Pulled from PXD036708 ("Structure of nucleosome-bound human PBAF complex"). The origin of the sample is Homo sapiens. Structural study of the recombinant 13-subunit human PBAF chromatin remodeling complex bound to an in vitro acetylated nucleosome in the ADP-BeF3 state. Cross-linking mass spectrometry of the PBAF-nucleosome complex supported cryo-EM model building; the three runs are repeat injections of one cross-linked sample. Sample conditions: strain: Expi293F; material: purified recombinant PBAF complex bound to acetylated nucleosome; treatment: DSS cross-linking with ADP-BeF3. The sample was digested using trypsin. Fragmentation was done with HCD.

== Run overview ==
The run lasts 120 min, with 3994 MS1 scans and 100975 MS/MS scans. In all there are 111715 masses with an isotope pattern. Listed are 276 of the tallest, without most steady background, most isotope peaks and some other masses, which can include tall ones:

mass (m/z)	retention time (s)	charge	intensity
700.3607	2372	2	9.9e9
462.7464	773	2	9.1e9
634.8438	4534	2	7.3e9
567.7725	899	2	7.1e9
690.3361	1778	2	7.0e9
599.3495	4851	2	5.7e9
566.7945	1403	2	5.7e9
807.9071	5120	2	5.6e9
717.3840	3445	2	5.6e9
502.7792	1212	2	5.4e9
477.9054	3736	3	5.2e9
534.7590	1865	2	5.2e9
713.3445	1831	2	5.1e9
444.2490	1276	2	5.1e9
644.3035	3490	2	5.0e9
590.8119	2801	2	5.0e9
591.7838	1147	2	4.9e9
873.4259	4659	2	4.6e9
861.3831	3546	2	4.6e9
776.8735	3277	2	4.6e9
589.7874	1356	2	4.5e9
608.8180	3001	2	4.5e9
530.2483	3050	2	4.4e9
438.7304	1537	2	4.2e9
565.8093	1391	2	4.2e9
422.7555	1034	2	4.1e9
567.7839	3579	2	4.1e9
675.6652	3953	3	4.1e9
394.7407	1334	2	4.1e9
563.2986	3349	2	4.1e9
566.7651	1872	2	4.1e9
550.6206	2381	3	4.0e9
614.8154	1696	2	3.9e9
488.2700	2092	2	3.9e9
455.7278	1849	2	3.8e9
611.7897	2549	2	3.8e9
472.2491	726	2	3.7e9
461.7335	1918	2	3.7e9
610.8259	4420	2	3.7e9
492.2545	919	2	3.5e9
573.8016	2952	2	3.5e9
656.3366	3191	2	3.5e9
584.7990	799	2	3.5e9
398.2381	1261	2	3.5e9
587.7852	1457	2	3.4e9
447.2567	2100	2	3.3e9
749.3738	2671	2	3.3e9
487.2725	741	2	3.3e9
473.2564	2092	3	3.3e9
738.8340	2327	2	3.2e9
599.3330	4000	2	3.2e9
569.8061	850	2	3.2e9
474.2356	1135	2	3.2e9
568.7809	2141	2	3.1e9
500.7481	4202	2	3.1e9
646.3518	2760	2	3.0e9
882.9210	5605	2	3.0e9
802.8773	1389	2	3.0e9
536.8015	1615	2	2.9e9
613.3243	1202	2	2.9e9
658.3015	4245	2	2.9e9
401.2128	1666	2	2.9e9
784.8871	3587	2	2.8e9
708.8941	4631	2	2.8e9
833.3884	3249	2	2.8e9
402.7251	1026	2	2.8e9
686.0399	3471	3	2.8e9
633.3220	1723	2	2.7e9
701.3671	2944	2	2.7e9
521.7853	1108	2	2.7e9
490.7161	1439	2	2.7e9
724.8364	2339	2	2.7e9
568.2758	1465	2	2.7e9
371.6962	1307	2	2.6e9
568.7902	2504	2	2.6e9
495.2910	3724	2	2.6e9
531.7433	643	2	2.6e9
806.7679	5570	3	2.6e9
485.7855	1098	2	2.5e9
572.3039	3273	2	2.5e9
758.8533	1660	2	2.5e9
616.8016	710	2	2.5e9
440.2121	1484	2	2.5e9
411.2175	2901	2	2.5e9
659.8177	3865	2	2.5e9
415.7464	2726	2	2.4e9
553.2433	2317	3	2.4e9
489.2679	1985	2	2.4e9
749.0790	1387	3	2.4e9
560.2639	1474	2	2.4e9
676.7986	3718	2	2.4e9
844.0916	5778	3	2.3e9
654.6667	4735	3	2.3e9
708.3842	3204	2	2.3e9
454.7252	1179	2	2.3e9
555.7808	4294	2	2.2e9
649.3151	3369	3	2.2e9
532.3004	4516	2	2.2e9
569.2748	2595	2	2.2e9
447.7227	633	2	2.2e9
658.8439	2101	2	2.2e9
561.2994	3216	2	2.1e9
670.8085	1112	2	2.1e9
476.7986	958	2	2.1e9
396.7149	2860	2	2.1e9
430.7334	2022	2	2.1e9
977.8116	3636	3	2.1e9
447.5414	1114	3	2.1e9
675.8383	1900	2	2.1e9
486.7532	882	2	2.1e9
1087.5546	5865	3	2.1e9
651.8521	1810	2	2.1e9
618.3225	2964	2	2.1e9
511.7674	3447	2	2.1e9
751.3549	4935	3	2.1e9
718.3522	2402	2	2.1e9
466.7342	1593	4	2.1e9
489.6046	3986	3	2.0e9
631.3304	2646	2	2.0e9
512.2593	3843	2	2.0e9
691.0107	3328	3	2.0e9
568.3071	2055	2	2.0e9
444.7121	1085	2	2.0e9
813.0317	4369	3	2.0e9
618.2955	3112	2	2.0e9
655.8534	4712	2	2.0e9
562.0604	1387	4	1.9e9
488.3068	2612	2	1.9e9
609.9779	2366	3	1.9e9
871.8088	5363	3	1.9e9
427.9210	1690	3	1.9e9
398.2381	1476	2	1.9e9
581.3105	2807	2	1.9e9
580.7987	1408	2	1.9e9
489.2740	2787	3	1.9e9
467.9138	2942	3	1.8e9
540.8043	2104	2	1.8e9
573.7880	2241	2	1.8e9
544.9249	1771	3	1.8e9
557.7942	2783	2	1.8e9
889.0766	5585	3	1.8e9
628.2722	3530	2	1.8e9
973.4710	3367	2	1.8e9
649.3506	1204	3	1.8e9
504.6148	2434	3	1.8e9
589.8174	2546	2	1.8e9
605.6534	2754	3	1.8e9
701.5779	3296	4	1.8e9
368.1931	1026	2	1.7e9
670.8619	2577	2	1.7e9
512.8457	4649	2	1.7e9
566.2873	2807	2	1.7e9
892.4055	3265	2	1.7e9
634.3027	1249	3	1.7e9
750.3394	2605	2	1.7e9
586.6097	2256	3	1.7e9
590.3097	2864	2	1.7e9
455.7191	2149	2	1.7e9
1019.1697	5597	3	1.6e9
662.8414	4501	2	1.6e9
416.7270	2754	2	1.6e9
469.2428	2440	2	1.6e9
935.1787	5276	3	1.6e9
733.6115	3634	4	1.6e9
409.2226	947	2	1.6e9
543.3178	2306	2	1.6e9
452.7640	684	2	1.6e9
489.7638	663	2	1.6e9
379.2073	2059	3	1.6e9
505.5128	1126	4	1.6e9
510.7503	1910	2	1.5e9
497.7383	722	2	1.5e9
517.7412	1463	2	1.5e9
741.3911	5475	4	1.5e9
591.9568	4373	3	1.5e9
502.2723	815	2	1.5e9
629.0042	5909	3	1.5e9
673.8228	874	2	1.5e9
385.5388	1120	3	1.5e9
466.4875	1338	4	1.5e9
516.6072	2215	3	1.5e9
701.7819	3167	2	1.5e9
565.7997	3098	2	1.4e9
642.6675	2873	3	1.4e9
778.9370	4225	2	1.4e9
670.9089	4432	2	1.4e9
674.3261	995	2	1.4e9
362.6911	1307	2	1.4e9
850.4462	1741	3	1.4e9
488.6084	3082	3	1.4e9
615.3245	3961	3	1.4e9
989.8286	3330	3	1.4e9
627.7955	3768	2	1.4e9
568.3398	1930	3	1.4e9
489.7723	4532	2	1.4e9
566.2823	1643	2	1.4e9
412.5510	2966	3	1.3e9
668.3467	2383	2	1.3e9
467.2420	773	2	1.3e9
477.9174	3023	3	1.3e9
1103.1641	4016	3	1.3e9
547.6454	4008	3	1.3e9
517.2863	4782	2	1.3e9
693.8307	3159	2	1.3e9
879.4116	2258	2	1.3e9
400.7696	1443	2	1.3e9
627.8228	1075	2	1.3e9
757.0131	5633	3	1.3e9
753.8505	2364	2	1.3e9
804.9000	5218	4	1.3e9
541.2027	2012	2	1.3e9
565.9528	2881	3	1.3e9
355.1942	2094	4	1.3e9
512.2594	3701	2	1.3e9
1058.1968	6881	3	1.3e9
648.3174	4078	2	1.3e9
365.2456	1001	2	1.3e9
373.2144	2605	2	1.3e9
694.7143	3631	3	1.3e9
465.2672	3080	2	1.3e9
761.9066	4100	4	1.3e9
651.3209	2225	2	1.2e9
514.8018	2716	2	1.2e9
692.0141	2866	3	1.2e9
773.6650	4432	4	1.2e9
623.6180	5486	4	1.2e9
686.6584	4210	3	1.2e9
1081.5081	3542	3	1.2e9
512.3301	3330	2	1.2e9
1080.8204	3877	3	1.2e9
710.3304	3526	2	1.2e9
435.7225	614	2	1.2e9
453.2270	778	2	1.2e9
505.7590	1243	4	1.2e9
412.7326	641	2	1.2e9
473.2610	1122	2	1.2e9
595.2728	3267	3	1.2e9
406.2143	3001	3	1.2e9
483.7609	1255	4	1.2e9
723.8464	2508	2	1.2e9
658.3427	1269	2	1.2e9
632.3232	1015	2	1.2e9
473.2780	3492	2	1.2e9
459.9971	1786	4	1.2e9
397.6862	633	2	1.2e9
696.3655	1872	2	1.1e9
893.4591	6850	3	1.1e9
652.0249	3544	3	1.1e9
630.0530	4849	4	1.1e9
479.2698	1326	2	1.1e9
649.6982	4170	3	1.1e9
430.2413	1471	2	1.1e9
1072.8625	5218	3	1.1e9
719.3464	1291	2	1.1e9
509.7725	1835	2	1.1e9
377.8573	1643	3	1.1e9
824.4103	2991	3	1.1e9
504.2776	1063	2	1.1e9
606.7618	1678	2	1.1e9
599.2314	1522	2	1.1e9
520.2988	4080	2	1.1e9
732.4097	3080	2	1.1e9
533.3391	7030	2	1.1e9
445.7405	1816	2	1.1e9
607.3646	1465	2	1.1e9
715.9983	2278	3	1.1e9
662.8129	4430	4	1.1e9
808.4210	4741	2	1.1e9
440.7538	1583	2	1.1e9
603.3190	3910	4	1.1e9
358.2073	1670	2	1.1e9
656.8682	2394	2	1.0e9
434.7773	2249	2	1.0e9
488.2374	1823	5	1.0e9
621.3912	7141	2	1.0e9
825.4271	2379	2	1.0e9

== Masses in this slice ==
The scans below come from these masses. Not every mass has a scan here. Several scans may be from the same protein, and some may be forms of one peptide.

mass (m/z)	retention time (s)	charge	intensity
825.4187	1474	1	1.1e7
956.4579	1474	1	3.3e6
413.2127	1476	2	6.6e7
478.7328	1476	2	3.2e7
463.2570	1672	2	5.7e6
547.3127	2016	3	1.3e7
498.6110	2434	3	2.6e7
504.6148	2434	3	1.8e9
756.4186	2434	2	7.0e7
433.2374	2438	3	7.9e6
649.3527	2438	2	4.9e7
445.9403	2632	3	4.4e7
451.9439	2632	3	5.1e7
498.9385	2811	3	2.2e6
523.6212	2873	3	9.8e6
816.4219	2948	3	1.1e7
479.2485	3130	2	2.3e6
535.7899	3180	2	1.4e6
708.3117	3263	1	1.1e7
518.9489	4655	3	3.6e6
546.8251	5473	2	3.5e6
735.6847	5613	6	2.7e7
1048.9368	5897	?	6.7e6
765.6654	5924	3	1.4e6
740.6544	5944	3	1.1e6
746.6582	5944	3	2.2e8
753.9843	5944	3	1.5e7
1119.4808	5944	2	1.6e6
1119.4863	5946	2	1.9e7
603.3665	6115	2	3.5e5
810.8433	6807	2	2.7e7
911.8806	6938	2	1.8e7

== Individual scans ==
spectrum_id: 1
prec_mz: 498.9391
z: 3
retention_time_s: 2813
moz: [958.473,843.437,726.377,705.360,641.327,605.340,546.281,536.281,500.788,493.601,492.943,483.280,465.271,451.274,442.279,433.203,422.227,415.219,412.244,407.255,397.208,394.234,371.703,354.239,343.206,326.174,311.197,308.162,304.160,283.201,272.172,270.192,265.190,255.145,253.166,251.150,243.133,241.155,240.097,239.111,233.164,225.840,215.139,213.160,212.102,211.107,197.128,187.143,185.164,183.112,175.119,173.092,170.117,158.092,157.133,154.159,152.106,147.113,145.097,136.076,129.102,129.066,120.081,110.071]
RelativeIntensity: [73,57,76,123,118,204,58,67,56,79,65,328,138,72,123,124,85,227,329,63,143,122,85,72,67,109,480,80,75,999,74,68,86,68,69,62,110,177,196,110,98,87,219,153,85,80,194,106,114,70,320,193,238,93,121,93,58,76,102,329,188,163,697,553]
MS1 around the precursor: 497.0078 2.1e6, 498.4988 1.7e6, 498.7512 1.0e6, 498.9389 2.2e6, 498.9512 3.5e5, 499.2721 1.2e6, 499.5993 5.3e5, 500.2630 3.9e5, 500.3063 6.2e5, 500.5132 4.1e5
Fragment ions: 175.119 (y1), 272.172 (y2), 343.206 (y3), 442.279 (y4), 605.340 (y5), 371.703 (y6++), 843.437 (y7), 422.227 (y7++), 215.139 (b2), 326.174 (b3), 158.092 (y1-NH3), 255.145 (y2-NH3), 197.128 (b2-H2O), 308.162 (b3-H2O), 187.143 (a2), 110.071 (imm H), 136.076 (imm Y)
Interpretation: LTQ[-17.0265]VLNTHYVAPR (likely, 65%); alternatively LTQVLN[-17.0265]THYVAPR (long shot, 5%)

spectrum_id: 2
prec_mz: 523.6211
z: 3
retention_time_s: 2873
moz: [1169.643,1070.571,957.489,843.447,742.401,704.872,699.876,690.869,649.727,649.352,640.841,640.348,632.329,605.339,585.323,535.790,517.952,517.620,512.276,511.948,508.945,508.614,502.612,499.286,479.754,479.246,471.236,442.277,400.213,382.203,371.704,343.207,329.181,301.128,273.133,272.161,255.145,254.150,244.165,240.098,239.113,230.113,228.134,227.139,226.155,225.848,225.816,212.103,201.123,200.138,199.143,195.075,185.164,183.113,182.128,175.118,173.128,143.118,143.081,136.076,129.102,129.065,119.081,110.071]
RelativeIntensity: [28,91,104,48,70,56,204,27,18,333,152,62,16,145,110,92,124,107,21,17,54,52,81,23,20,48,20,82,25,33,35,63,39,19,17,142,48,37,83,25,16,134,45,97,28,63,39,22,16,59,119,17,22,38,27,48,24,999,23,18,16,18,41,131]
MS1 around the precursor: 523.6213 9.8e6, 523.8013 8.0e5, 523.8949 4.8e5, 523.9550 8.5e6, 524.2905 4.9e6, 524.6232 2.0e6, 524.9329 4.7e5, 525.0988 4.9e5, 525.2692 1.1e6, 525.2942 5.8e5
Fragment ions: 175.118 (y1), 343.207 (y3), 442.277 (y4), 605.339 (y5), 742.401 (y6), 371.704 (y6++), 843.447 (y7), 957.489 (y8), 479.246 (y8++), 1070.571 (y9), 535.790 (y9++), 1169.643 (y10), 585.323 (y10++), 699.876 (y12++), 272.161 (b2), 400.213 (b3), 499.286 (b4), 649.352 (b11++), 255.145 (y2-NH3), 690.869 (y12-H2O++), 254.150 (b2-H2O), 382.203 (b3-H2O), 640.348 (b11-H2O++), 640.841 (b11-NH3++), 143.118 (a1), 244.165 (a2), 517.620 (prec-H2O+++), 517.952 (prec-NH3+++), 200.138 (internal QV-CO), 212.103 (internal TQ-H2O), 228.134 (internal QV), 230.113 (internal TQ), 239.113 (internal TH), 273.133 (internal HY-CO), 301.128 (internal HY), 329.181 (internal TQV), 471.236 (internal HYVA), 110.071 (imm H), 136.076 (imm Y)
Interpretation: [+57.0215]-LTQVLNTHYVAPR (likely, 80%)

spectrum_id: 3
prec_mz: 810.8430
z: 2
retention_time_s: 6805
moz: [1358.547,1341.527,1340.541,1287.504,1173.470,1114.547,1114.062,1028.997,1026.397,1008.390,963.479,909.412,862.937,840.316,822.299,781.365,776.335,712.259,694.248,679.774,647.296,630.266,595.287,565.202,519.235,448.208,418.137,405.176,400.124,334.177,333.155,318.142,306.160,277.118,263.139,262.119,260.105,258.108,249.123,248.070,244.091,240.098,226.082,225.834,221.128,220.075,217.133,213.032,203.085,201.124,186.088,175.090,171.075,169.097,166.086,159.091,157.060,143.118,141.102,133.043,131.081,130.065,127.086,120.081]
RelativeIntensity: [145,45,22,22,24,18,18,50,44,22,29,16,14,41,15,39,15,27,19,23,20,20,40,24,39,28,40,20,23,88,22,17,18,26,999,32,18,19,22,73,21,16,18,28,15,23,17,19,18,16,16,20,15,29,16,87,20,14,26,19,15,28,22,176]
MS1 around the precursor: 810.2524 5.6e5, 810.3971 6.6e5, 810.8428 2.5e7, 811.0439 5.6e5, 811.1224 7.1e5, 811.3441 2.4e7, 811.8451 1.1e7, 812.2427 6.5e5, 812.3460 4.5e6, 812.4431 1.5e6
Fragment ions: 166.086 (y1), 263.139 (y2), 334.177 (y3), 595.287 (y5), 781.365 (y6), 248.070 (b2), 712.259 (b6), 840.316 (b7), 1026.397 (b8), 1173.470 (b9), 1287.504 (b10), 1358.547 (b11), 418.137 (b4-H2O), 565.202 (b5-H2O), 694.248 (b6-H2O), 822.299 (b7-H2O), 1008.390 (b8-H2O), 1340.541 (b11-H2O), 1341.527 (b11-NH3), 220.075 (a2), 141.102 (internal AP-CO), 169.097 (internal AP), 186.088 (internal NA), 221.128 (internal TF-CO), 240.098 (internal EQ-H2O), 249.123 (internal TF), 258.108 (internal EQ), 262.119 (internal FN), 277.118 (internal FE), 333.155 (internal FNA), 405.176 (internal FEQ), 519.235 (internal WFNA), 120.081 (imm F), 133.043 (imm C(cam)), 159.091 (imm W)
Interpretation: SC[+57.0215]STFEQWFNAPF (near certain, 99%)

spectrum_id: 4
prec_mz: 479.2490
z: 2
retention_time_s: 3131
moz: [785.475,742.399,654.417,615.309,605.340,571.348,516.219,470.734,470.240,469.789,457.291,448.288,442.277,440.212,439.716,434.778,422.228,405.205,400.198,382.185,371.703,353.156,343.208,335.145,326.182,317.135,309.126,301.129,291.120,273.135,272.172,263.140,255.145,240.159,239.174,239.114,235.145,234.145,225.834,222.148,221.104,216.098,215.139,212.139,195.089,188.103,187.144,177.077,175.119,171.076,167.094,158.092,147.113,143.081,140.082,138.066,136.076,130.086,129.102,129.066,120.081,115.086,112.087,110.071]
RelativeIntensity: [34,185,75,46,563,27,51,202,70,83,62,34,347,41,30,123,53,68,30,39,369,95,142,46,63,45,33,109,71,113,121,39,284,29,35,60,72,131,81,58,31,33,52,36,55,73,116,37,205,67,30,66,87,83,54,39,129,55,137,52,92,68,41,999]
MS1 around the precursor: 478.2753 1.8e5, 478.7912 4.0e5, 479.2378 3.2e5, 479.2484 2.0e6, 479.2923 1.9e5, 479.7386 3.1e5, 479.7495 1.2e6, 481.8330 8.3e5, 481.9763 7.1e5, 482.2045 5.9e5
Fragment ions: 175.119 (y1), 272.172 (y2), 343.208 (y3), 442.277 (y4), 605.340 (y5), 742.399 (y6), 371.703 (y6++), 422.228 (y7++), 216.098 (b2), 353.156 (b3), 516.219 (b4), 158.092 (y1-NH3), 255.145 (y2-NH3), 326.182 (y3-NH3), 335.145 (b3-H2O), 188.103 (a2), 470.240 (prec-H2O++), 470.734 (prec-NH3++), 221.104 (internal TH-H2O), 235.145 (internal YV-CO), 239.114 (internal TH), 263.140 (internal YV), 273.135 (internal HY-CO), 301.129 (internal HY), 400.198 (internal HYV), 110.071 (imm H), 112.087 (imm R-NH3), 136.076 (imm Y)
Interpretation: NTHYVAPR (near certain, 99%)

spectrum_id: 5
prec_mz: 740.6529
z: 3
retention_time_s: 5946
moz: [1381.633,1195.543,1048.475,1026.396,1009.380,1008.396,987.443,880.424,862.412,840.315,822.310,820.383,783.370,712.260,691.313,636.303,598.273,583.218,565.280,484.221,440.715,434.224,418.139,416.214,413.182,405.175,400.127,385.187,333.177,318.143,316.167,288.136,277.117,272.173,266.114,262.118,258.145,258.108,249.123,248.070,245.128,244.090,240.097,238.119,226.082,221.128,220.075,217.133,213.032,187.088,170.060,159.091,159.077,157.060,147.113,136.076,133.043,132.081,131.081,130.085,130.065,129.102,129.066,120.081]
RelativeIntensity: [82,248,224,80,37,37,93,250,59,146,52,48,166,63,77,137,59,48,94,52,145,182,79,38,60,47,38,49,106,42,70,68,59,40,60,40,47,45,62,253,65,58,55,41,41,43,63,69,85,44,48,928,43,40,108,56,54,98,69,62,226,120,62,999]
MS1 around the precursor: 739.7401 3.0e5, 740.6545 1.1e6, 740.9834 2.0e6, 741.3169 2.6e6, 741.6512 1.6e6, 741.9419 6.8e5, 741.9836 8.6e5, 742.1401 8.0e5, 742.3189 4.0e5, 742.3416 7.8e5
Fragment ions: none
Interpretation: unknown

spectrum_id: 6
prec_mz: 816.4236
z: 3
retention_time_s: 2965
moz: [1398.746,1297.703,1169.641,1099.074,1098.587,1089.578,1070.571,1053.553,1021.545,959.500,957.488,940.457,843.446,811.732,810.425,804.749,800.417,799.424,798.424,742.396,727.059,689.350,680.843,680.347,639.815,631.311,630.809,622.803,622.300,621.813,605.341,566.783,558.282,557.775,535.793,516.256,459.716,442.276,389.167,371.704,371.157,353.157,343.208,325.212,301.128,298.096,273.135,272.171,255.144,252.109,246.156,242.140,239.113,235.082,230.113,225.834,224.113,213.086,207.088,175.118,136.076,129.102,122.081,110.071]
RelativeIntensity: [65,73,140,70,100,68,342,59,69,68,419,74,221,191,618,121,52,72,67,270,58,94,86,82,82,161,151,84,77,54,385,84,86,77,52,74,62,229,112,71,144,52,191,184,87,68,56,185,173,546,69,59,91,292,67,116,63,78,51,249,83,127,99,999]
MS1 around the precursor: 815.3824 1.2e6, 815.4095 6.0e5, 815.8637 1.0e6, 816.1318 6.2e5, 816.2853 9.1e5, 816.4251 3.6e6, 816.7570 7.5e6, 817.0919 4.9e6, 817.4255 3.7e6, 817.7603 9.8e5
Compared with scan 4, the neutral mass is about 1489.77 Da heavier. Shared peaks include scan 4's y1, y2, y3, y4, y5, y6 and y6++.
Fragment ions: 175.118 (y1), 272.171 (y2), 343.208 (y3), 442.276 (y4), 605.341 (y5), 742.396 (y6), 371.704 (y6++), 843.446 (y7), 957.488 (y8), 1070.571 (y9), 535.793 (y9++), 1169.641 (y10), 1297.703 (y11), 1398.746 (y12), 639.815 (b10++), 689.350 (b11++), 255.144 (y2-NH3), 940.457 (y8-NH3), 1053.553 (y9-NH3), 459.716 (b7-H2O++), 516.256 (b8-H2O++), 566.783 (b9-H2O++), 630.809 (b10-H2O++), 680.347 (b11-H2O++), 680.843 (b11-NH3++), 810.425 (prec-H2O+++), 224.113 (internal NH-CO), 230.113 (internal TQ), 239.113 (internal TH), 252.109 (internal NH), 273.135 (internal HY-CO), 298.096 (internal HC[+57.0215]), 301.128 (internal HY), 353.157 (internal NTH), 389.167 (internal NHH), 110.071 (imm H), 136.076 (imm Y), 631.311 (b10-H2O++ isotope)
Interpretation: MKNHHC[+57.0215]KLTQVLNTHYVAPR (near certain, 99%)

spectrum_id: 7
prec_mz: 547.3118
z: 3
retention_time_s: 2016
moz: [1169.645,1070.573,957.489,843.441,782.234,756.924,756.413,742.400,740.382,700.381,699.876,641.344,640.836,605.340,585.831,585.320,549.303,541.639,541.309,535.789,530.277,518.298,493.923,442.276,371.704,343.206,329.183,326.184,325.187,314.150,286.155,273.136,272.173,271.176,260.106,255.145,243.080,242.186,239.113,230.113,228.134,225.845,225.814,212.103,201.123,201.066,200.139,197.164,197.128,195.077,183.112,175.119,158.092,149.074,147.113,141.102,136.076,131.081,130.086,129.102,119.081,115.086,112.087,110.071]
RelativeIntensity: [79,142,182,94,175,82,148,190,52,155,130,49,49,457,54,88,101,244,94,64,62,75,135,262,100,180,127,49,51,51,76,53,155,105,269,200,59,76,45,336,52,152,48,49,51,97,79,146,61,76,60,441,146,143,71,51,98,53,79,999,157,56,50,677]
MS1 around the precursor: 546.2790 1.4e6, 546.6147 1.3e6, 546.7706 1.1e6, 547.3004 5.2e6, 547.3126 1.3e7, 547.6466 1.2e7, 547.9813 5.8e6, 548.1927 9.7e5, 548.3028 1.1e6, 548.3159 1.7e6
Relative to scan 4, this peptide measures about 682.43 Da heavier. Shared peaks include that scan's y1, y2, y3, y4, y5, y6 and y6++.
Fragment ions: 175.119 (y1), 272.173 (y2), 343.206 (y3), 442.276 (y4), 605.340 (y5), 742.400 (y6), 371.704 (y6++), 843.441 (y7), 957.489 (y8), 1070.573 (y9), 535.789 (y9++), 1169.645 (y10), 585.320 (y10++), 699.876 (y12++), 756.413 (y13++), 242.186 (b2), 518.298 (b9++), 158.092 (y1-NH3), 255.145 (y2-NH3), 326.184 (y3-NH3), 640.836 (y11-NH3++), 541.309 (prec-H2O+++), 541.639 (prec-NH3+++), 200.139 (internal QV-CO), 212.103 (internal TQ-H2O), 228.134 (internal QV), 230.113 (internal TQ), 239.113 (internal TH), 329.183 (internal TQV), 110.071 (imm H), 112.087 (imm R-NH3), 136.076 (imm Y), 700.381 (y12++ isotope)
Interpretation: KLTQVLNTHYVAPR (near certain, 99%)

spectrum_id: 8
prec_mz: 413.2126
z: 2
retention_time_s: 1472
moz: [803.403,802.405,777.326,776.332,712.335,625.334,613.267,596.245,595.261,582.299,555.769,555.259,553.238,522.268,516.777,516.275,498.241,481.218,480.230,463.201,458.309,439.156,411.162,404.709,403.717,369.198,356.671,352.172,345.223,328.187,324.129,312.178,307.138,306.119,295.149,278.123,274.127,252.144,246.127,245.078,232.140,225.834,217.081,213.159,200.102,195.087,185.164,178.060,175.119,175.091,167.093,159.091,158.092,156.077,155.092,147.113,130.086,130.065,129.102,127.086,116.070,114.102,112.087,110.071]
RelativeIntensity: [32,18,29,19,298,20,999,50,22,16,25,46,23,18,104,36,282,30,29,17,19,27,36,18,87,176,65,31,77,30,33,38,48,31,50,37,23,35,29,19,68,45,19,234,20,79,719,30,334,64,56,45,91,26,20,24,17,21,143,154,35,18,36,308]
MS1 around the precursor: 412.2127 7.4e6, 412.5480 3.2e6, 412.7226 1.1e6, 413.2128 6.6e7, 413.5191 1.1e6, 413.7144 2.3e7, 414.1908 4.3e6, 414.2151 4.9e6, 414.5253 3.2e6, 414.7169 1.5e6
Fragment ions: 175.119 (y1), 312.178 (y2), 369.198 (y3), 498.241 (y4), 613.267 (y5), 307.138 (y5++), 712.335 (y6), 356.671 (y6++), 213.159 (b2), 328.187 (b3), 158.092 (y1-NH3), 295.149 (y2-NH3), 352.172 (y3-NH3), 480.230 (y4-H2O), 481.218 (y4-NH3), 595.261 (y5-H2O), 596.245 (y5-NH3), 185.164 (a2), 167.093 (internal GH-CO), 195.087 (internal GH), 217.081 (internal DE-CO), 245.078 (internal DE), 306.119 (internal EGH-H2O), 324.129 (internal EGH), 439.156 (internal DEGH), 110.071 (imm H), 112.087 (imm R-NH3)
Interpretation: IVDEGHR (near certain, 99%)

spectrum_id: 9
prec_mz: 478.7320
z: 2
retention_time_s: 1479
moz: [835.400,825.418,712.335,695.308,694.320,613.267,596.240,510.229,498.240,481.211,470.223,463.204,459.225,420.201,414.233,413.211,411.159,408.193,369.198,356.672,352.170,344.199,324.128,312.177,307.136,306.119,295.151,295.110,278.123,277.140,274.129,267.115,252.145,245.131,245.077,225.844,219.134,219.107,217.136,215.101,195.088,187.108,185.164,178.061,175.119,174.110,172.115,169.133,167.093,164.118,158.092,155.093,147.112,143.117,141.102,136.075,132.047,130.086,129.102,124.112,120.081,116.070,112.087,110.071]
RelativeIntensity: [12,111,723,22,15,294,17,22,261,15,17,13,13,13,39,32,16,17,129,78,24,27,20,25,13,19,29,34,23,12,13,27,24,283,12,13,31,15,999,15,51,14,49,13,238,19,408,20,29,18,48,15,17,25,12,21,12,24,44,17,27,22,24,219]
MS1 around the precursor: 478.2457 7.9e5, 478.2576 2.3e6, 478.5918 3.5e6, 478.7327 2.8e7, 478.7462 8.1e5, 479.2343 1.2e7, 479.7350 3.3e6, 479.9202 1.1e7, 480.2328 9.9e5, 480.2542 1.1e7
Compared with scan 8, the neutral mass is about 131.04 Da heavier. The two peak together, so the shorter may have broken off the longer in the ion source. Recurring here: scan 8's y1, y2, y3, y4, y5, y5++, y6 and y6++. Shifted by that mass: scan 8's b2 to 344.199 (b3 here), b3 to 459.225 (b4 here).
Fragment ions: 175.119 (y1), 312.177 (y2), 369.198 (y3), 498.240 (y4), 613.267 (y5), 307.136 (y5++), 712.335 (y6), 356.672 (y6++), 825.418 (y7), 413.211 (y7++), 245.131 (b2), 344.199 (b3), 459.225 (b4), 158.092 (y1-NH3), 295.151 (y2-NH3), 352.170 (y3-NH3), 481.211 (y4-NH3), 596.240 (y5-NH3), 694.320 (y6-H2O), 695.308 (y6-NH3), 217.136 (a2), 470.223 (prec-NH3++), 167.093 (internal GH-CO), 187.108 (internal VD-CO), 195.088 (internal GH), 215.101 (internal VD), 245.077 (internal DE), 306.119 (internal EGH-H2O), 324.128 (internal EGH), 110.071 (imm H), 112.087 (imm R-NH3)
Interpretation: MIVDEGHR (near certain, 99%)

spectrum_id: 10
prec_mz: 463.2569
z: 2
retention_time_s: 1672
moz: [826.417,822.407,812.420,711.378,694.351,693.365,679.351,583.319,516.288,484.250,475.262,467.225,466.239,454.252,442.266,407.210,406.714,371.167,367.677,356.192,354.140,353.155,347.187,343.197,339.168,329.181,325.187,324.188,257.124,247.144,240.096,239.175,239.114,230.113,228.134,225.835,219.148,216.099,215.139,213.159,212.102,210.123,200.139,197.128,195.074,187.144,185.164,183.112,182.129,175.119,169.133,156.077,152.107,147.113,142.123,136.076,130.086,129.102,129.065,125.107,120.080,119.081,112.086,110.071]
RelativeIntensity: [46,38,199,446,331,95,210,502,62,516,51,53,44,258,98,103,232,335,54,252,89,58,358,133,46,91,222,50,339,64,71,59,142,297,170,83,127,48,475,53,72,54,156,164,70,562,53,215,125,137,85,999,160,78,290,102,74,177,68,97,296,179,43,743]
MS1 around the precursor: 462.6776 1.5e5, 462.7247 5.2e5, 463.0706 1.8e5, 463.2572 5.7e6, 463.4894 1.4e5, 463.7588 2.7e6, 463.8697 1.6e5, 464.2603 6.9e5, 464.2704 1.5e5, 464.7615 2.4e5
Fragment ions: 156.077 (y1), 257.124 (y2), 371.167 (y3), 484.250 (y4), 583.319 (y5), 711.378 (y6), 356.192 (y6++), 812.420 (y7), 406.714 (y7++), 215.139 (b2), 343.197 (b3), 442.266 (b4), 239.114 (y2-H2O), 353.155 (y3-H2O), 354.140 (y3-NH3), 466.239 (y4-H2O), 467.225 (y4-NH3), 693.365 (y6-H2O), 694.351 (y6-NH3), 347.187 (y6-H2O++), 197.128 (b2-H2O), 325.187 (b3-H2O), 187.144 (a2), 454.252 (prec-H2O++), 185.164 (internal VL-CO), 200.139 (internal QV-CO), 212.102 (internal TQ-H2O), 213.159 (internal VL), 216.099 (internal NT), 228.134 (internal QV), 230.113 (internal TQ), 329.181 (internal TQV), 110.071 (imm H)
Interpretation: LTQVLNTH (near certain, 99%)

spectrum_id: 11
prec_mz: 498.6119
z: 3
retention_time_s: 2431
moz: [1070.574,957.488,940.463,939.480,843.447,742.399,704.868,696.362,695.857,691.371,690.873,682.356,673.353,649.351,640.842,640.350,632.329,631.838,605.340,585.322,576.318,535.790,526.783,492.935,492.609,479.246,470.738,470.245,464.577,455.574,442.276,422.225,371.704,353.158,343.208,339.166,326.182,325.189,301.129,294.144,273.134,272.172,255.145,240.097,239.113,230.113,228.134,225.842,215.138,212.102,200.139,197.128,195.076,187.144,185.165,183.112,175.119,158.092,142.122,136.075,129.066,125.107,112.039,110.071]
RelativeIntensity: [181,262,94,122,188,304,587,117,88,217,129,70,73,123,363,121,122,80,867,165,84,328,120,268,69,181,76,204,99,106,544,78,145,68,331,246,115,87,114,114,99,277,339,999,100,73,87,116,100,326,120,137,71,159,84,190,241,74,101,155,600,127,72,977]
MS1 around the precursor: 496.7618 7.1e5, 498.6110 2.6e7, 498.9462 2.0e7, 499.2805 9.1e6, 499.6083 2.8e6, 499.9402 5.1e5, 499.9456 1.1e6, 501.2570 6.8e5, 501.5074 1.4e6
Compared with scan 7, this peptide measures about 146.10 Da lighter. Shared peaks include scan 7's y5, y6, y6++, y7, y8, y9, y9++ and y10++.
Fragment ions: 175.119 (y1), 272.172 (y2), 343.208 (y3), 442.276 (y4), 605.340 (y5), 742.399 (y6), 371.704 (y6++), 843.447 (y7), 422.225 (y7++), 957.488 (y8), 479.246 (y8++), 1070.574 (y9), 535.790 (y9++), 585.322 (y10++), 649.351 (y11++), 690.873 (y12++), 197.128 (b2), 325.189 (b3), 526.783 (b9++), 576.318 (b10++), 158.092 (y1-NH3), 255.145 (y2-NH3), 326.182 (y3-NH3), 939.480 (y8-H2O), 940.463 (y8-NH3), 470.245 (y8-H2O++), 470.738 (y8-NH3++), 640.350 (y11-H2O++), 640.842 (y11-NH3++), 682.356 (y12-NH3++), 492.609 (prec-H2O+++), 492.935 (prec-NH3+++), 200.139 (internal QV-CO), 212.102 (internal T[-18.0106]Q), 228.134 (internal QV), 239.113 (internal TH), 273.134 (internal HY-CO), 301.129 (internal HY), 353.158 (internal NTH), 110.071 (imm H), 136.075 (imm Y), 691.371 (y12++ isotope)
Interpretation: LT[-18.0106]QVLNTHYVAPR (likely, 75%)

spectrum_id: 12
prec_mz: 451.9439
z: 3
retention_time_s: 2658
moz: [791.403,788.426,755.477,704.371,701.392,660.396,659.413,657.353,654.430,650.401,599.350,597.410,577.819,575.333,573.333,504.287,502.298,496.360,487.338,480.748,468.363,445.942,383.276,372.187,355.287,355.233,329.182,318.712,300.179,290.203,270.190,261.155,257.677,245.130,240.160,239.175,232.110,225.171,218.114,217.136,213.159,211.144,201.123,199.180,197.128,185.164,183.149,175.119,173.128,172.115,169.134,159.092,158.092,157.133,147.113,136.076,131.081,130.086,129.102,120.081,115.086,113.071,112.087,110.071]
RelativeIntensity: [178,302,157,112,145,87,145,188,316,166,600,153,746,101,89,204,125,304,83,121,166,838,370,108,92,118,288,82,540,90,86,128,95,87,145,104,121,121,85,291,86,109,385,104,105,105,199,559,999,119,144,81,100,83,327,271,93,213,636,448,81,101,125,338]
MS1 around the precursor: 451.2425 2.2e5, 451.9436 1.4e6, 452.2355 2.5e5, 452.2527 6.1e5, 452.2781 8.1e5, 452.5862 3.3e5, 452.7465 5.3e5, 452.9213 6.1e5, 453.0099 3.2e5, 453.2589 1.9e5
Fragment ions: 147.113 (y1), 261.155 (y2), 131.081 (y2++), 502.298 (y4), 599.350 (y5), 300.179 (y5++), 270.190 (b2), 383.276 (b3), 496.360 (b4), 597.410 (b5), 654.430 (b6), 755.477 (b7), 129.102 (y1-H2O), 130.086 (y1-NH3), 372.187 (y3-NH3), 290.203 (b5-H2O++), 318.712 (b6-H2O++), 468.363 (a4), 445.942 (prec-H2O+++), 112.087 (imm R-NH3)
Interpretation: RILLTGTPLQNK (toss-up, 50%); alternatively RLLLTGTPLQNK (toss-up, 50%)

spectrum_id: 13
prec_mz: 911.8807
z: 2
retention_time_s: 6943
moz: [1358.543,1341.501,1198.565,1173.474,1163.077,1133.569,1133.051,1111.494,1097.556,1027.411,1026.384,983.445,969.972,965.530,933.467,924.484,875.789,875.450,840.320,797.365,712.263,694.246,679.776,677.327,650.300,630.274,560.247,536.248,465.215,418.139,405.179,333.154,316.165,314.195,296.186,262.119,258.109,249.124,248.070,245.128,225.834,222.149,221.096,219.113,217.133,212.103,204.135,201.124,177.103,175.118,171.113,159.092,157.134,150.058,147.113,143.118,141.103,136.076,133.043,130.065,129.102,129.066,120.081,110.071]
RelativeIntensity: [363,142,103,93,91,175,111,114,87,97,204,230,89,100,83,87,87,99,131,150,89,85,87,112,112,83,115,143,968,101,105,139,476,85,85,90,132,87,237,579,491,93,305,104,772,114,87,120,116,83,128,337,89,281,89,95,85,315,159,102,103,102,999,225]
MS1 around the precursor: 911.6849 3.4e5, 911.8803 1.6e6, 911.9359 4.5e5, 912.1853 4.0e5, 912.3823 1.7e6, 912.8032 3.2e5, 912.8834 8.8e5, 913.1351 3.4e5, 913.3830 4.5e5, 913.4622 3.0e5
Compared with scan 3, this peptide measures about 202.08 Da heavier. Shared peaks include scan 3's b2, b6, b7, b8, b9 and b11. Moved by the same mass: that scan's y2 to 465.215 (y4 here), y3 to 536.248 (y5 here), y5 to 797.365 (y7 here), y6 to 983.445 (y8 here).
Fragment ions: 150.058 (y1), 221.096 (y2), 465.215 (y4), 536.248 (y5), 650.300 (y6), 797.365 (y7), 983.445 (y8), 1111.494 (y9), 248.070 (b2), 712.263 (b6), 840.320 (b7), 1026.384 (b8), 1173.474 (b9), 1358.543 (b11), 418.139 (b4-H2O), 694.246 (b6-H2O), 1341.501 (b11-NH3), 217.133 (internal PF-CO), 219.113 (internal FA), 245.128 (internal PF), 249.124 (internal TF), 258.109 (internal EQ), 262.119 (internal FN), 316.165 (internal APF), 333.154 (internal FNA), 405.179 (internal FEQ), 120.081 (imm F), 133.043 (imm C(cam)), 159.092 (imm W)
Interpretation: SC[+57.0215]STFEQWFNAPFAM (near certain, 99%)

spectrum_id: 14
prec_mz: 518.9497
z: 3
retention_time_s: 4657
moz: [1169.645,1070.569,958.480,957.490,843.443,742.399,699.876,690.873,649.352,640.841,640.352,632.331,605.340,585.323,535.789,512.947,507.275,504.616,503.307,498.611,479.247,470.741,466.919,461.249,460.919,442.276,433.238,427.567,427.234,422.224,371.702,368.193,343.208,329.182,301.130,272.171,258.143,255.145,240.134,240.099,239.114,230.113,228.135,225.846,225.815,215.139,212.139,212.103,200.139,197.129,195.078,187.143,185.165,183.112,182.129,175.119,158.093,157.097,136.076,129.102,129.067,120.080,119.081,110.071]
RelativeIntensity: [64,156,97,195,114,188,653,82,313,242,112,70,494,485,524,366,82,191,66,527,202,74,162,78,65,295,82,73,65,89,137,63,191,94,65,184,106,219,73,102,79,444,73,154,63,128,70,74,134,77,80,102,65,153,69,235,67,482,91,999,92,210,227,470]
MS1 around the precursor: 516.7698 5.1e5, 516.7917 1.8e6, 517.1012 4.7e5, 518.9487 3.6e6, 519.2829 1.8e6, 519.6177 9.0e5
Relative to scan 7, this peptide measures about 85.09 Da lighter. Shared peaks include that scan's y6++, y7, y8, y9, y9++, y10, y10++ and y12++. Moved by the same mass: scan 7's b2 to 157.097 (b1 here).
Fragment ions: 175.119 (y1), 272.171 (y2), 343.208 (y3), 442.276 (y4), 605.340 (y5), 742.399 (y6), 371.702 (y6++), 843.443 (y7), 422.224 (y7++), 957.490 (y8), 479.247 (y8++), 1070.569 (y9), 535.789 (y9++), 1169.645 (y10), 585.323 (y10++), 649.352 (y11++), 433.238 (y11+++), 699.876 (y12++), 466.919 (y12+++), 157.097 (b1), 258.143 (b2), 158.093 (y1-NH3), 255.145 (y2-NH3), 640.352 (y11-H2O++), 640.841 (y11-NH3++), 240.134 (b2-H2O), 368.193 (b3-H2O), 129.102 (a1), 512.947 (prec-H2O+++), 200.139 (internal QV-CO), 212.103 (internal TQ-H2O), 228.135 (internal QV), 230.113 (internal TQ), 239.114 (internal TH), 301.130 (internal HY), 329.182 (internal TQV), 110.071 (imm H), 136.076 (imm Y)
Interpretation: [+43.0058]-LTQVLNTHYVAPR (very likely, 85%)

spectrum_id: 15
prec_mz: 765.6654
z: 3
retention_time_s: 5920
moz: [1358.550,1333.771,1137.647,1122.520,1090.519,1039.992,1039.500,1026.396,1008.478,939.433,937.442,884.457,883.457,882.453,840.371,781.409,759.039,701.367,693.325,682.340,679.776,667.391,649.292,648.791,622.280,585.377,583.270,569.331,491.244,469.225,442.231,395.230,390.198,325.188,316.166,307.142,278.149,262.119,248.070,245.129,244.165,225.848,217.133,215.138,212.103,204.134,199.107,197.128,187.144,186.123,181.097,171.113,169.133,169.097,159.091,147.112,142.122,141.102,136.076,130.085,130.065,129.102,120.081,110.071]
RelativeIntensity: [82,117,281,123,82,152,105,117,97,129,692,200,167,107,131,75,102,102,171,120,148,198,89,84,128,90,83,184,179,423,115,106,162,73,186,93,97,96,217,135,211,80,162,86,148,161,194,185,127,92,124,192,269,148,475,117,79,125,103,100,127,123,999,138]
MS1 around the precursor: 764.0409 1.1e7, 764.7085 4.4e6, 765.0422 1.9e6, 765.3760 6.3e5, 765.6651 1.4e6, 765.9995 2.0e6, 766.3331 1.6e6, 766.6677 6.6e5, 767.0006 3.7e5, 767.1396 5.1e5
Relative to scan 13, the neutral mass is about 472.23 Da heavier. Recurring here: that scan's b2, b8 and b11. Moved by the same mass: that scan's y1 to 622.280 (y5 here), y2 to 693.325 (y6 here), y4 to 937.442 (y8 here), y5 to 1008.478 (y9 here), y6 to 1122.520 (y10 here).
Fragment ions: 147.112 (y1), 390.198 (y3), 491.244 (y4), 622.280 (y5), 693.325 (y6), 937.442 (y8), 469.225 (y8++), 1008.478 (y9), 1122.520 (y10), 248.070 (b2), 1026.396 (b8), 1358.550 (b11), 129.102 (y1-H2O), 130.085 (y1-NH3), 316.166 (internal APF), 120.081 (imm F), 159.091 (imm W)
Interpretation: SC[+57.0215]STFEQWFNAPFAMTGE[+57.0215]K (likely, 65%)

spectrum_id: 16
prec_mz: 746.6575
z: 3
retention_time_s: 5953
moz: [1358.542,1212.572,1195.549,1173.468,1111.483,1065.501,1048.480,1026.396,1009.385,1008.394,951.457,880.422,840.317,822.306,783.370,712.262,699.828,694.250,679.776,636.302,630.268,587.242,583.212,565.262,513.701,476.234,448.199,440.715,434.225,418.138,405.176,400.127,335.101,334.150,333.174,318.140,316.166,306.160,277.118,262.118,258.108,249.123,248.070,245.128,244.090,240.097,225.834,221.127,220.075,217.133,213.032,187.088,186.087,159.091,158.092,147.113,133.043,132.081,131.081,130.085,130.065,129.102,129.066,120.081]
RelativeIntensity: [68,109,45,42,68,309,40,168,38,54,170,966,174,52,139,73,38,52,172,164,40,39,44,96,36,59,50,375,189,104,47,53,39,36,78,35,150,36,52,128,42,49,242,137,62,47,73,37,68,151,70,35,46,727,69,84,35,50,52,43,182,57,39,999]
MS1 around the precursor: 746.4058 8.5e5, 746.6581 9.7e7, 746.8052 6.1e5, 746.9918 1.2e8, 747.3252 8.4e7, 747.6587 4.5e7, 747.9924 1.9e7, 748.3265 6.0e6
Relative to scan 13, this peptide measures about 415.20 Da heavier. Shared peaks include scan 13's b2, b6, b7, b8, b9 and b11. Shifted by that mass: scan 13's y1 to 565.262 (y5 here), y2 to 636.302 (y6 here), y4 to 880.422 (y8 here), y5 to 951.457 (y9 here), y6 to 1065.501 (y10 here).
Fragment ions: 147.113 (y1), 333.174 (y3), 434.225 (y4), 565.262 (y5), 636.302 (y6), 783.370 (y7), 880.422 (y8), 440.715 (y8++), 951.457 (y9), 476.234 (y9++), 1065.501 (y10), 1212.572 (y11), 699.828 (y12++), 248.070 (b2), 335.101 (b3), 583.212 (b5), 712.262 (b6), 840.317 (b7), 1026.396 (b8), 1173.468 (b9), 1358.542 (b11), 129.102 (y1-H2O), 130.085 (y1-NH3), 1048.480 (y10-NH3), 1195.549 (y11-NH3), 418.138 (b4-H2O), 694.250 (b6-H2O), 822.306 (b7-H2O), 1008.394 (b8-H2O), 220.075 (a2), 158.092 (internal NA-CO), 186.087 (internal NA), 217.133 (internal PF-CO), 221.127 (internal TF-CO), 240.097 (internal EQ-H2O), 245.128 (internal PF), 249.123 (internal TF), 258.108 (internal EQ), 262.118 (internal FN), 277.118 (internal FE), 316.166 (internal APF), 405.176 (internal FEQ), 448.199 (internal WFN), 120.081 (imm F), 133.043 (imm C(cam)), 159.091 (imm W)
Interpretation: SC[+57.0215]STFEQWFNAPFAMTGEK (near certain, 99%)

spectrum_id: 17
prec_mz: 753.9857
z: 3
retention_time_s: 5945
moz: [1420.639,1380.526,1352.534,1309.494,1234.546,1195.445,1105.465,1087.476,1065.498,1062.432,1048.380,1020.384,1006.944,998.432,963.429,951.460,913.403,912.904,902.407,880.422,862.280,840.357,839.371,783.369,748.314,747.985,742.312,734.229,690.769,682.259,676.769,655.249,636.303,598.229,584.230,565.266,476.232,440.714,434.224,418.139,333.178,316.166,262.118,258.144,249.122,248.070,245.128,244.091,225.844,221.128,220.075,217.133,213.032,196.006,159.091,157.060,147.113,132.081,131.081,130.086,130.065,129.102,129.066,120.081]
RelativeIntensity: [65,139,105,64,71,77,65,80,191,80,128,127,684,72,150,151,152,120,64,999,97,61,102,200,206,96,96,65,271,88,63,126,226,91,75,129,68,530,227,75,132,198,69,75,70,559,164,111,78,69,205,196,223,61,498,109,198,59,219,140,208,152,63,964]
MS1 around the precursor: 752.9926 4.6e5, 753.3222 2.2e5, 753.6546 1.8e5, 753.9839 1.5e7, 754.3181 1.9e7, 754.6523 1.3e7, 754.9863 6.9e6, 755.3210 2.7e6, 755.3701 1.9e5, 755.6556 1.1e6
Compared with scan 16, the neutral mass is about 21.98 Da heavier. The peaks in common include that scan's y5, y6, y7, y8, y8++, y9, y9++ and y10. Shifted by that mass: that scan's b8 to 1048.380, b9 to 1195.445, b11 to 1380.526.
Fragment ions: 147.113 (y1), 333.178 (y3), 434.224 (y4), 565.266 (y5), 636.303 (y6), 783.369 (y7), 880.422 (y8), 440.714 (y8++), 951.460 (y9), 476.232 (y9++), 1065.498 (y10), 839.371 (y14++), 912.904 (y15++), 963.429 (y16++), 1006.944 (y17++), 248.070 (b2), 1048.380 (b8), 1195.445 (b9), 1309.494 (b10), 1380.526 (b11), 129.102 (y1-H2O), 130.086 (y1-NH3), 258.144 (y2-H2O), 998.432 (y17-NH3++), 418.139 (b4-H2O), 220.075 (a2), 1020.384 (a8), 1352.534 (a11), 747.985 (prec-H2O+++), 748.314 (prec-NH3+++), 217.133 (internal PF-CO), 221.128 (internal TF-CO), 245.128 (internal PF), 249.122 (internal TF), 262.118 (internal FN), 316.166 (internal APF), 120.081 (imm F), 159.091 (imm W), 913.403 (y15++ isotope)
Interpretation: SC[+57.0215]STFEQWFNAPFAMTGEK and a sodium ion in place of a proton (+21.982 Da), position not fixed by the fragments (very likely, 90%)

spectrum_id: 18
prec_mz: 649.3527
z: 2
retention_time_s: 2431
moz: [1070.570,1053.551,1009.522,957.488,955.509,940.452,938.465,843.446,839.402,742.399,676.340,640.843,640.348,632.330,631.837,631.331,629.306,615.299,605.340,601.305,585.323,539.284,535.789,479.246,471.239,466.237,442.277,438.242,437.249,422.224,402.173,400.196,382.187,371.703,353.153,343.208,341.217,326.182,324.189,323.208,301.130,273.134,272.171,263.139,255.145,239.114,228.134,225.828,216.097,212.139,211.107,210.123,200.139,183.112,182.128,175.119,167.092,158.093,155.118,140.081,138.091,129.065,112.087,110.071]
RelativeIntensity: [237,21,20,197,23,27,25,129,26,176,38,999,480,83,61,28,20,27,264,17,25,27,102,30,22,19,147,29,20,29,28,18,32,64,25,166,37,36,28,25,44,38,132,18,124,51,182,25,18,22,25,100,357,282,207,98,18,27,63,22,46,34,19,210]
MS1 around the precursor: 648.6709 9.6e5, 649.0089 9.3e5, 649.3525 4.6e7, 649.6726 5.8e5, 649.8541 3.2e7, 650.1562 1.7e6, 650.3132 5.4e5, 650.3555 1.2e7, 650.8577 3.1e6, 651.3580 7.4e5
Relative to scan 4, the neutral mass is about 340.21 Da heavier. Recurring here: scan 4's y1, y2, y3, y4, y5, y6, y6++ and y7++.
Fragment ions: 175.119 (y1), 272.171 (y2), 343.208 (y3), 442.277 (y4), 605.340 (y5), 742.399 (y6), 371.703 (y6++), 843.446 (y7), 422.224 (y7++), 957.488 (y8), 479.246 (y8++), 1070.570 (y9), 535.789 (y9++), 585.323 (y10++), 228.134 (b2), 341.217 (b3), 158.093 (y1-NH3), 255.145 (y2-NH3), 326.182 (y3-NH3), 1053.551 (y9-NH3), 210.123 (b2-H2O), 211.107 (b2-NH3), 323.208 (b3-H2O), 324.189 (b3-NH3), 437.249 (b4-H2O), 539.284 (b5-NH3), 676.340 (b6-NH3), 839.402 (b7-NH3), 938.465 (b8-NH3), 200.139 (a2), 640.348 (prec-H2O++), 640.843 (prec-NH3++), 216.097 (internal NT), 239.114 (internal TH), 263.139 (internal YV), 273.134 (internal HY-CO), 301.130 (internal HY), 400.196 (internal HYV), 466.237 (internal LNTH), 110.071 (imm H), 112.087 (imm R-NH3)
Interpretation: QVLNTHYVAPR (near certain, 99%)

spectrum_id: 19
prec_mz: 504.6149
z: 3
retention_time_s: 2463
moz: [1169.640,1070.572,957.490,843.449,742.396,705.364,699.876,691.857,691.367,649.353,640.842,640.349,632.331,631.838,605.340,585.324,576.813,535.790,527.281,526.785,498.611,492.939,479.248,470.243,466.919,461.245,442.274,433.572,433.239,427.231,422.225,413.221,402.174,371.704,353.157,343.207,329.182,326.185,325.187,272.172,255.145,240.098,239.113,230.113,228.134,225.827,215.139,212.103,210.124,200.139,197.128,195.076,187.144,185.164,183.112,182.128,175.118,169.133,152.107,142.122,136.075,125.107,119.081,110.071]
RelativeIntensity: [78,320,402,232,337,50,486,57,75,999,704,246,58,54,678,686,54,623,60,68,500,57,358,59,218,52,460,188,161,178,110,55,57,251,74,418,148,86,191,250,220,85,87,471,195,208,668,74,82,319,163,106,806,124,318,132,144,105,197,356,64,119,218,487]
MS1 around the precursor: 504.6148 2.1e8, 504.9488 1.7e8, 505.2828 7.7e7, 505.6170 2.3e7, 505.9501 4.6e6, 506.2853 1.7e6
Against scan 14, the neutral mass is about 43.00 Da lighter. Shared peaks include scan 14's y7, y7++, y8, y8++, y11++, y11+++, y12++ and y12+++. Moved by the same mass: that scan's b2 to 215.139.
Fragment ions: 175.118 (y1), 272.172 (y2), 343.207 (y3), 605.340 (y5), 742.396 (y6), 371.704 (y6++), 843.449 (y7), 422.225 (y7++), 957.490 (y8), 479.248 (y8++), 649.353 (y11++), 433.239 (y11+++), 699.876 (y12++), 466.919 (y12+++), 215.139 (b2), 442.274 (b4), 1070.572 (b9), 535.790 (b9++), 1169.640 (b10), 585.324 (b10++), 255.145 (y2-NH3), 326.185 (y3-NH3), 413.221 (y7-H2O++), 470.243 (y8-H2O++), 640.349 (y11-H2O++), 640.842 (y11-NH3++), 691.367 (y12-NH3++), 197.128 (b2-H2O), 325.187 (b3-H2O), 526.785 (b9-H2O++), 527.281 (b9-NH3++), 576.813 (b10-NH3++), 187.144 (a2), 498.611 (prec-H2O+++), 200.139 (internal QV-CO), 212.103 (internal TQ-H2O), 228.134 (internal QV), 230.113 (internal TQ), 239.113 (internal TH), 329.182 (internal TQV), 353.157 (internal NTH), 402.174 (internal THY), 110.071 (imm H), 136.075 (imm Y), 433.572 (y11+++ isotope)
Interpretation: LTQVLNTHYVAPR (near certain, 99%)

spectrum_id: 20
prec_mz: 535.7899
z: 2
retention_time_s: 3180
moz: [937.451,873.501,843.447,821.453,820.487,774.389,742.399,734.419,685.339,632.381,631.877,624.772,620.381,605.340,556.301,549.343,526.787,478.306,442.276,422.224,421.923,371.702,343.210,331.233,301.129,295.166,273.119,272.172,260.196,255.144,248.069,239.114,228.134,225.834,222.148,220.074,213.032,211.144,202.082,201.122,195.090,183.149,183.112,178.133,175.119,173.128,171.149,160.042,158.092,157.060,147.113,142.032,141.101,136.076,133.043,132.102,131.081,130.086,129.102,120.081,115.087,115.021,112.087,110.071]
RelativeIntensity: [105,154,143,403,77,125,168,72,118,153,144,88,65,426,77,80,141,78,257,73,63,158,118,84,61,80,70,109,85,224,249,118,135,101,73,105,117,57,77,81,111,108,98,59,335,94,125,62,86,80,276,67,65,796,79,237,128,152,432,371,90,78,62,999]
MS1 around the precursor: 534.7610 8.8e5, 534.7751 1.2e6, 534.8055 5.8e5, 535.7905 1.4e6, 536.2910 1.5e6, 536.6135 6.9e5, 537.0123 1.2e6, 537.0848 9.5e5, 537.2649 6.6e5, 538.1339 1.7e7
Compared with scan 4, the neutral mass is about 113.08 Da heavier. The peaks in common include scan 4's y1, y2, y3, y4, y5, y6, y6++ and y7++.
Fragment ions: 175.119 (y1), 272.172 (y2), 343.210 (y3), 442.276 (y4), 605.340 (y5), 742.399 (y6), 371.702 (y6++), 843.447 (y7), 422.224 (y7++), 228.134 (b2), 158.092 (y1-NH3), 255.144 (y2-NH3), 526.787 (prec-H2O++), 239.114 (internal TH), 301.129 (internal HY), 110.071 (imm H), 112.087 (imm R-NH3), 136.076 (imm Y)
Interpretation: LNTHYVAPR (near certain, 99%)

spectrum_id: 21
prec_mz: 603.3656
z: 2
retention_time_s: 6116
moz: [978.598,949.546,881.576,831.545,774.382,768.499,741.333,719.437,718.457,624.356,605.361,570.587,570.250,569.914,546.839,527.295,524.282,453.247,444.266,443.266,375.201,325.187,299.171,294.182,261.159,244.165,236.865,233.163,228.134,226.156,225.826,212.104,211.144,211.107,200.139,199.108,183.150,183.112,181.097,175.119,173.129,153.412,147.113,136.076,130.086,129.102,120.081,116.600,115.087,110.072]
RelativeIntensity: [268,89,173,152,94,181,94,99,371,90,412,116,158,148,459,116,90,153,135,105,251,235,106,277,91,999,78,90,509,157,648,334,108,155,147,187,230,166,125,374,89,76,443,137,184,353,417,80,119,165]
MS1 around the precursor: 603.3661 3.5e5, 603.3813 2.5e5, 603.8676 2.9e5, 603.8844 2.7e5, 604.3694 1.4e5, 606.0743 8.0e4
Fragment ions: 147.113 (y1), 294.182 (y2), 605.361 (y5), 718.457 (y6), 831.545 (y7), 978.598 (y8), 228.134 (b2), 375.201 (b3), 129.102 (y1-H2O), 130.086 (y1-NH3), 211.107 (b2-NH3), 200.139 (a2), 120.081 (imm F)
Interpretation: LNFLLPTIFK (near certain, 99%)

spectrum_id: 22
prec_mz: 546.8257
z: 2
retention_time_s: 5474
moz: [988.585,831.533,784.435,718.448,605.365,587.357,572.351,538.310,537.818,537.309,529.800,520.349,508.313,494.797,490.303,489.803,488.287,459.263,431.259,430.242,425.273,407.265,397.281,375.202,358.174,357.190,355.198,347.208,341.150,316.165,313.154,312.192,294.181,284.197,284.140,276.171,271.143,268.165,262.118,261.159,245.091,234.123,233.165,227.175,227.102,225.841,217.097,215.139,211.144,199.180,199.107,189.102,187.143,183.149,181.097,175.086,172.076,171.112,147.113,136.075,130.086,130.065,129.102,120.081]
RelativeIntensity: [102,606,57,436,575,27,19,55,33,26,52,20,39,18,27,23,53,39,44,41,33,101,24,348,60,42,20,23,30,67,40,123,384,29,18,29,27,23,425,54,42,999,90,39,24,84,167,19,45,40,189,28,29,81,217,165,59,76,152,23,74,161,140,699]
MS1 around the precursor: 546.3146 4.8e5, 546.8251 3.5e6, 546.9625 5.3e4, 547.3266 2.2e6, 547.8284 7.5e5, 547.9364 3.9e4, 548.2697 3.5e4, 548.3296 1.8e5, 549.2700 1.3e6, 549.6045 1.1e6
Relative to scan 21, the neutral mass is about 113.08 Da lighter. The peaks in common include scan 21's y1, y2, y5, y6 and y7. Shifted by that mass: scan 21's b3 to 262.118 (b2 here).
Fragment ions: 147.113 (y1), 294.181 (y2), 407.265 (y3), 508.313 (y4), 605.365 (y5), 718.448 (y6), 831.533 (y7), 489.803 (y8++), 262.118 (b2), 375.202 (b3), 488.287 (b4), 129.102 (y1-H2O), 130.086 (y1-NH3), 276.171 (y2-H2O), 490.303 (y4-H2O), 587.357 (y5-H2O), 245.091 (b2-NH3), 357.190 (b3-H2O), 358.174 (b3-NH3), 234.123 (a2), 347.208 (a3), 537.818 (prec-H2O++), 538.310 (prec-NH3++), 171.112 (internal PT-CO), 181.097 (internal PT-H2O), 183.149 (internal LP-CO), 187.143 (internal TI-CO), 199.107 (internal PT), 199.180 (internal LL-CO), 211.144 (internal LP), 215.139 (internal TI), 227.175 (internal LL), 233.165 (internal FL-CO), 261.159 (internal FL), 312.192 (internal LPT), 425.273 (internal LLPT), 459.263 (internal PTIF), 120.081 (imm F)
Interpretation: NFLLPTIFK (near certain, 99%)

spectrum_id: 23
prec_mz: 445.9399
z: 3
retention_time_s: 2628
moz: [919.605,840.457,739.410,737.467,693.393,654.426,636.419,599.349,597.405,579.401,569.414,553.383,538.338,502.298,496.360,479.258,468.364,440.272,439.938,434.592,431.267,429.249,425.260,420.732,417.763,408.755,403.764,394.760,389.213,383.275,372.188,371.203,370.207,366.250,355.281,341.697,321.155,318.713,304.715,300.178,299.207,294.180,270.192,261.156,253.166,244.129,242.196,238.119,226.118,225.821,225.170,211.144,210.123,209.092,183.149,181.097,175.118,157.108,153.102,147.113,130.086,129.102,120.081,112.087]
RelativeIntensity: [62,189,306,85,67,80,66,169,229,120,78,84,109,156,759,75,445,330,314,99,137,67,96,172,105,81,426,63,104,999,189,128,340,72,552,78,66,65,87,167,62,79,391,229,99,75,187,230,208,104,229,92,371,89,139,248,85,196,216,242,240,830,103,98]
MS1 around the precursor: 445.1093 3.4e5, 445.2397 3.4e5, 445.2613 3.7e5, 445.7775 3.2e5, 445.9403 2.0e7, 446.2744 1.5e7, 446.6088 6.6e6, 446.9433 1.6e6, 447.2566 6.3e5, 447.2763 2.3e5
Fragment ions: 147.113 (y1), 261.156 (y2), 389.213 (y3), 502.298 (y4), 599.349 (y5), 300.178 (y5++), 341.697 (y6++), 739.410 (y7), 370.207 (y7++), 840.457 (y8), 420.732 (y8++), 270.192 (b2), 383.275 (b3), 496.360 (b4), 597.405 (b5), 299.207 (b5++), 654.426 (b6), 737.467 (b7), 417.763 (b8++), 538.338 (b10++), 129.102 (y1-H2O), 130.086 (y1-NH3), 244.129 (y2-NH3), 371.203 (y3-H2O), 372.188 (y3-NH3), 253.166 (b2-NH3), 366.250 (b3-NH3), 579.401 (b5-H2O), 636.419 (b6-H2O), 318.713 (b6-H2O++), 408.755 (b8-H2O++), 242.196 (a2), 355.281 (a3), 468.364 (a4), 569.414 (a5), 439.938 (prec-H2O+++), 153.102 (internal T[-18.0106]P-CO), 181.097 (internal T[-18.0106]P), 183.149 (internal PL-CO), 211.144 (internal PL), 238.119 (internal GT[-18.0106]P), 294.180 (internal T[-18.0106]PL), 112.087 (imm R-NH3), 440.272 (prec-H2O+++ isotope)
Interpretation: RILLTGT[-18.0106]PLQNK (toss-up, 45%); alternatively RLLLTGT[-18.0106]PLQNK (toss-up, 45%)

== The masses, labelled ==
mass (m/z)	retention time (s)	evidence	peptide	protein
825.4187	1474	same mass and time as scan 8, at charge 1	IVDEGHR	SMARCA4 (or a close relative)
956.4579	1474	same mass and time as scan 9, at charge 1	MIVDEGHR	SMARCA4 (or a close relative)
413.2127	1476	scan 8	IVDEGHR	SMARCA4 (or a close relative)
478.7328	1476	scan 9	MIVDEGHR	SMARCA4 (or a close relative)
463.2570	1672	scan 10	LTQVLNTH	SMARCA4 (or a close relative)
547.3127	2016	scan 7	KLTQVLNTHYVAPR	SMARCA4 (or a close relative)
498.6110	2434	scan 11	LT[-18.0106]QVLNTHYVAPR (uncertain)	SMARCA4 (or a close relative), if the peptide is right
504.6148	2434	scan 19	LTQVLNTHYVAPR	SMARCA4 (or a close relative)
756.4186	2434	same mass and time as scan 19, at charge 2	LTQVLNTHYVAPR	SMARCA4 (or a close relative)
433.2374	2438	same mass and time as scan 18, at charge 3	QVLNTHYVAPR	SMARCA4 (or a close relative)
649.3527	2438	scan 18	QVLNTHYVAPR	SMARCA4 (or a close relative)
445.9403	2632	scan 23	RILLTGT[-18.0106]PLQNK (I or L uncertain)	SMARCA4 (or a close relative)
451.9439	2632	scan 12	RILLTGTPLQNK (I or L uncertain)	SMARCA4 (or a close relative)
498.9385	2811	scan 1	LTQ[-17.0265]VLNTHYVAPR (uncertain)	SMARCA4 (or a close relative), if the peptide is right
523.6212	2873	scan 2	[+57.0215]-LTQVLNTHYVAPR (uncertain)	SMARCA4 (or a close relative), if the peptide is right
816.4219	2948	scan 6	MKNHHC[+57.0215]KLTQVLNTHYVAPR	SMARCA4 (or a close relative)
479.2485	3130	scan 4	NTHYVAPR	SMARCA4 (or a close relative)
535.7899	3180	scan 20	LNTHYVAPR	SMARCA4 (or a close relative)
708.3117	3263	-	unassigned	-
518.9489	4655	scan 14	[+43.0058]-LTQVLNTHYVAPR	SMARCA4 (or a close relative)
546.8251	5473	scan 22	NFLLPTIFK	SMARCA4 (or a close relative)
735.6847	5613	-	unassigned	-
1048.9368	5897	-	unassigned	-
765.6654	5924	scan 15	SC[+57.0215]STFEQWFNAPFAMTGE[+57.0215]K (uncertain)	SMARCA4, if the peptide is right
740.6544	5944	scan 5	unassigned	-
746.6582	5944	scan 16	SC[+57.0215]STFEQWFNAPFAMTGEK	SMARCA4
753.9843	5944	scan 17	SC[+57.0215]STFEQWFNAPFAMTGEK with a sodium ion in place of a proton (+21.982 Da) (unlocalised)	SMARCA4
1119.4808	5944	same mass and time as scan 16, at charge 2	SC[+57.0215]STFEQWFNAPFAMTGEK	SMARCA4
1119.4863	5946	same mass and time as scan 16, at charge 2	SC[+57.0215]STFEQWFNAPFAMTGEK	SMARCA4
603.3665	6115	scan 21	LNFLLPTIFK	SMARCA4 (or a close relative)
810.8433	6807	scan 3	SC[+57.0215]STFEQWFNAPF	SMARCA4 (or a close relative)
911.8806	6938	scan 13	SC[+57.0215]STFEQWFNAPFAM	SMARCA4 (or a close relative)

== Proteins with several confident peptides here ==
- Scans 3, 4, 6, 7, 8, 9, 10, 12, 13, 14, 16, 17, 18, 19, 20, 21, 22 and 23: 15 peptides of SWI/SNF-related matrix-associated actin-dependent regulator of chromatin subfamily A member 4 (SMARCA4, P51532). These scans cover residues 878-917 and 925-953 of its 1647 residues. 14 of the peptides could also come from a close relative. Scans 1, 2, 11 and 15 may belong here too.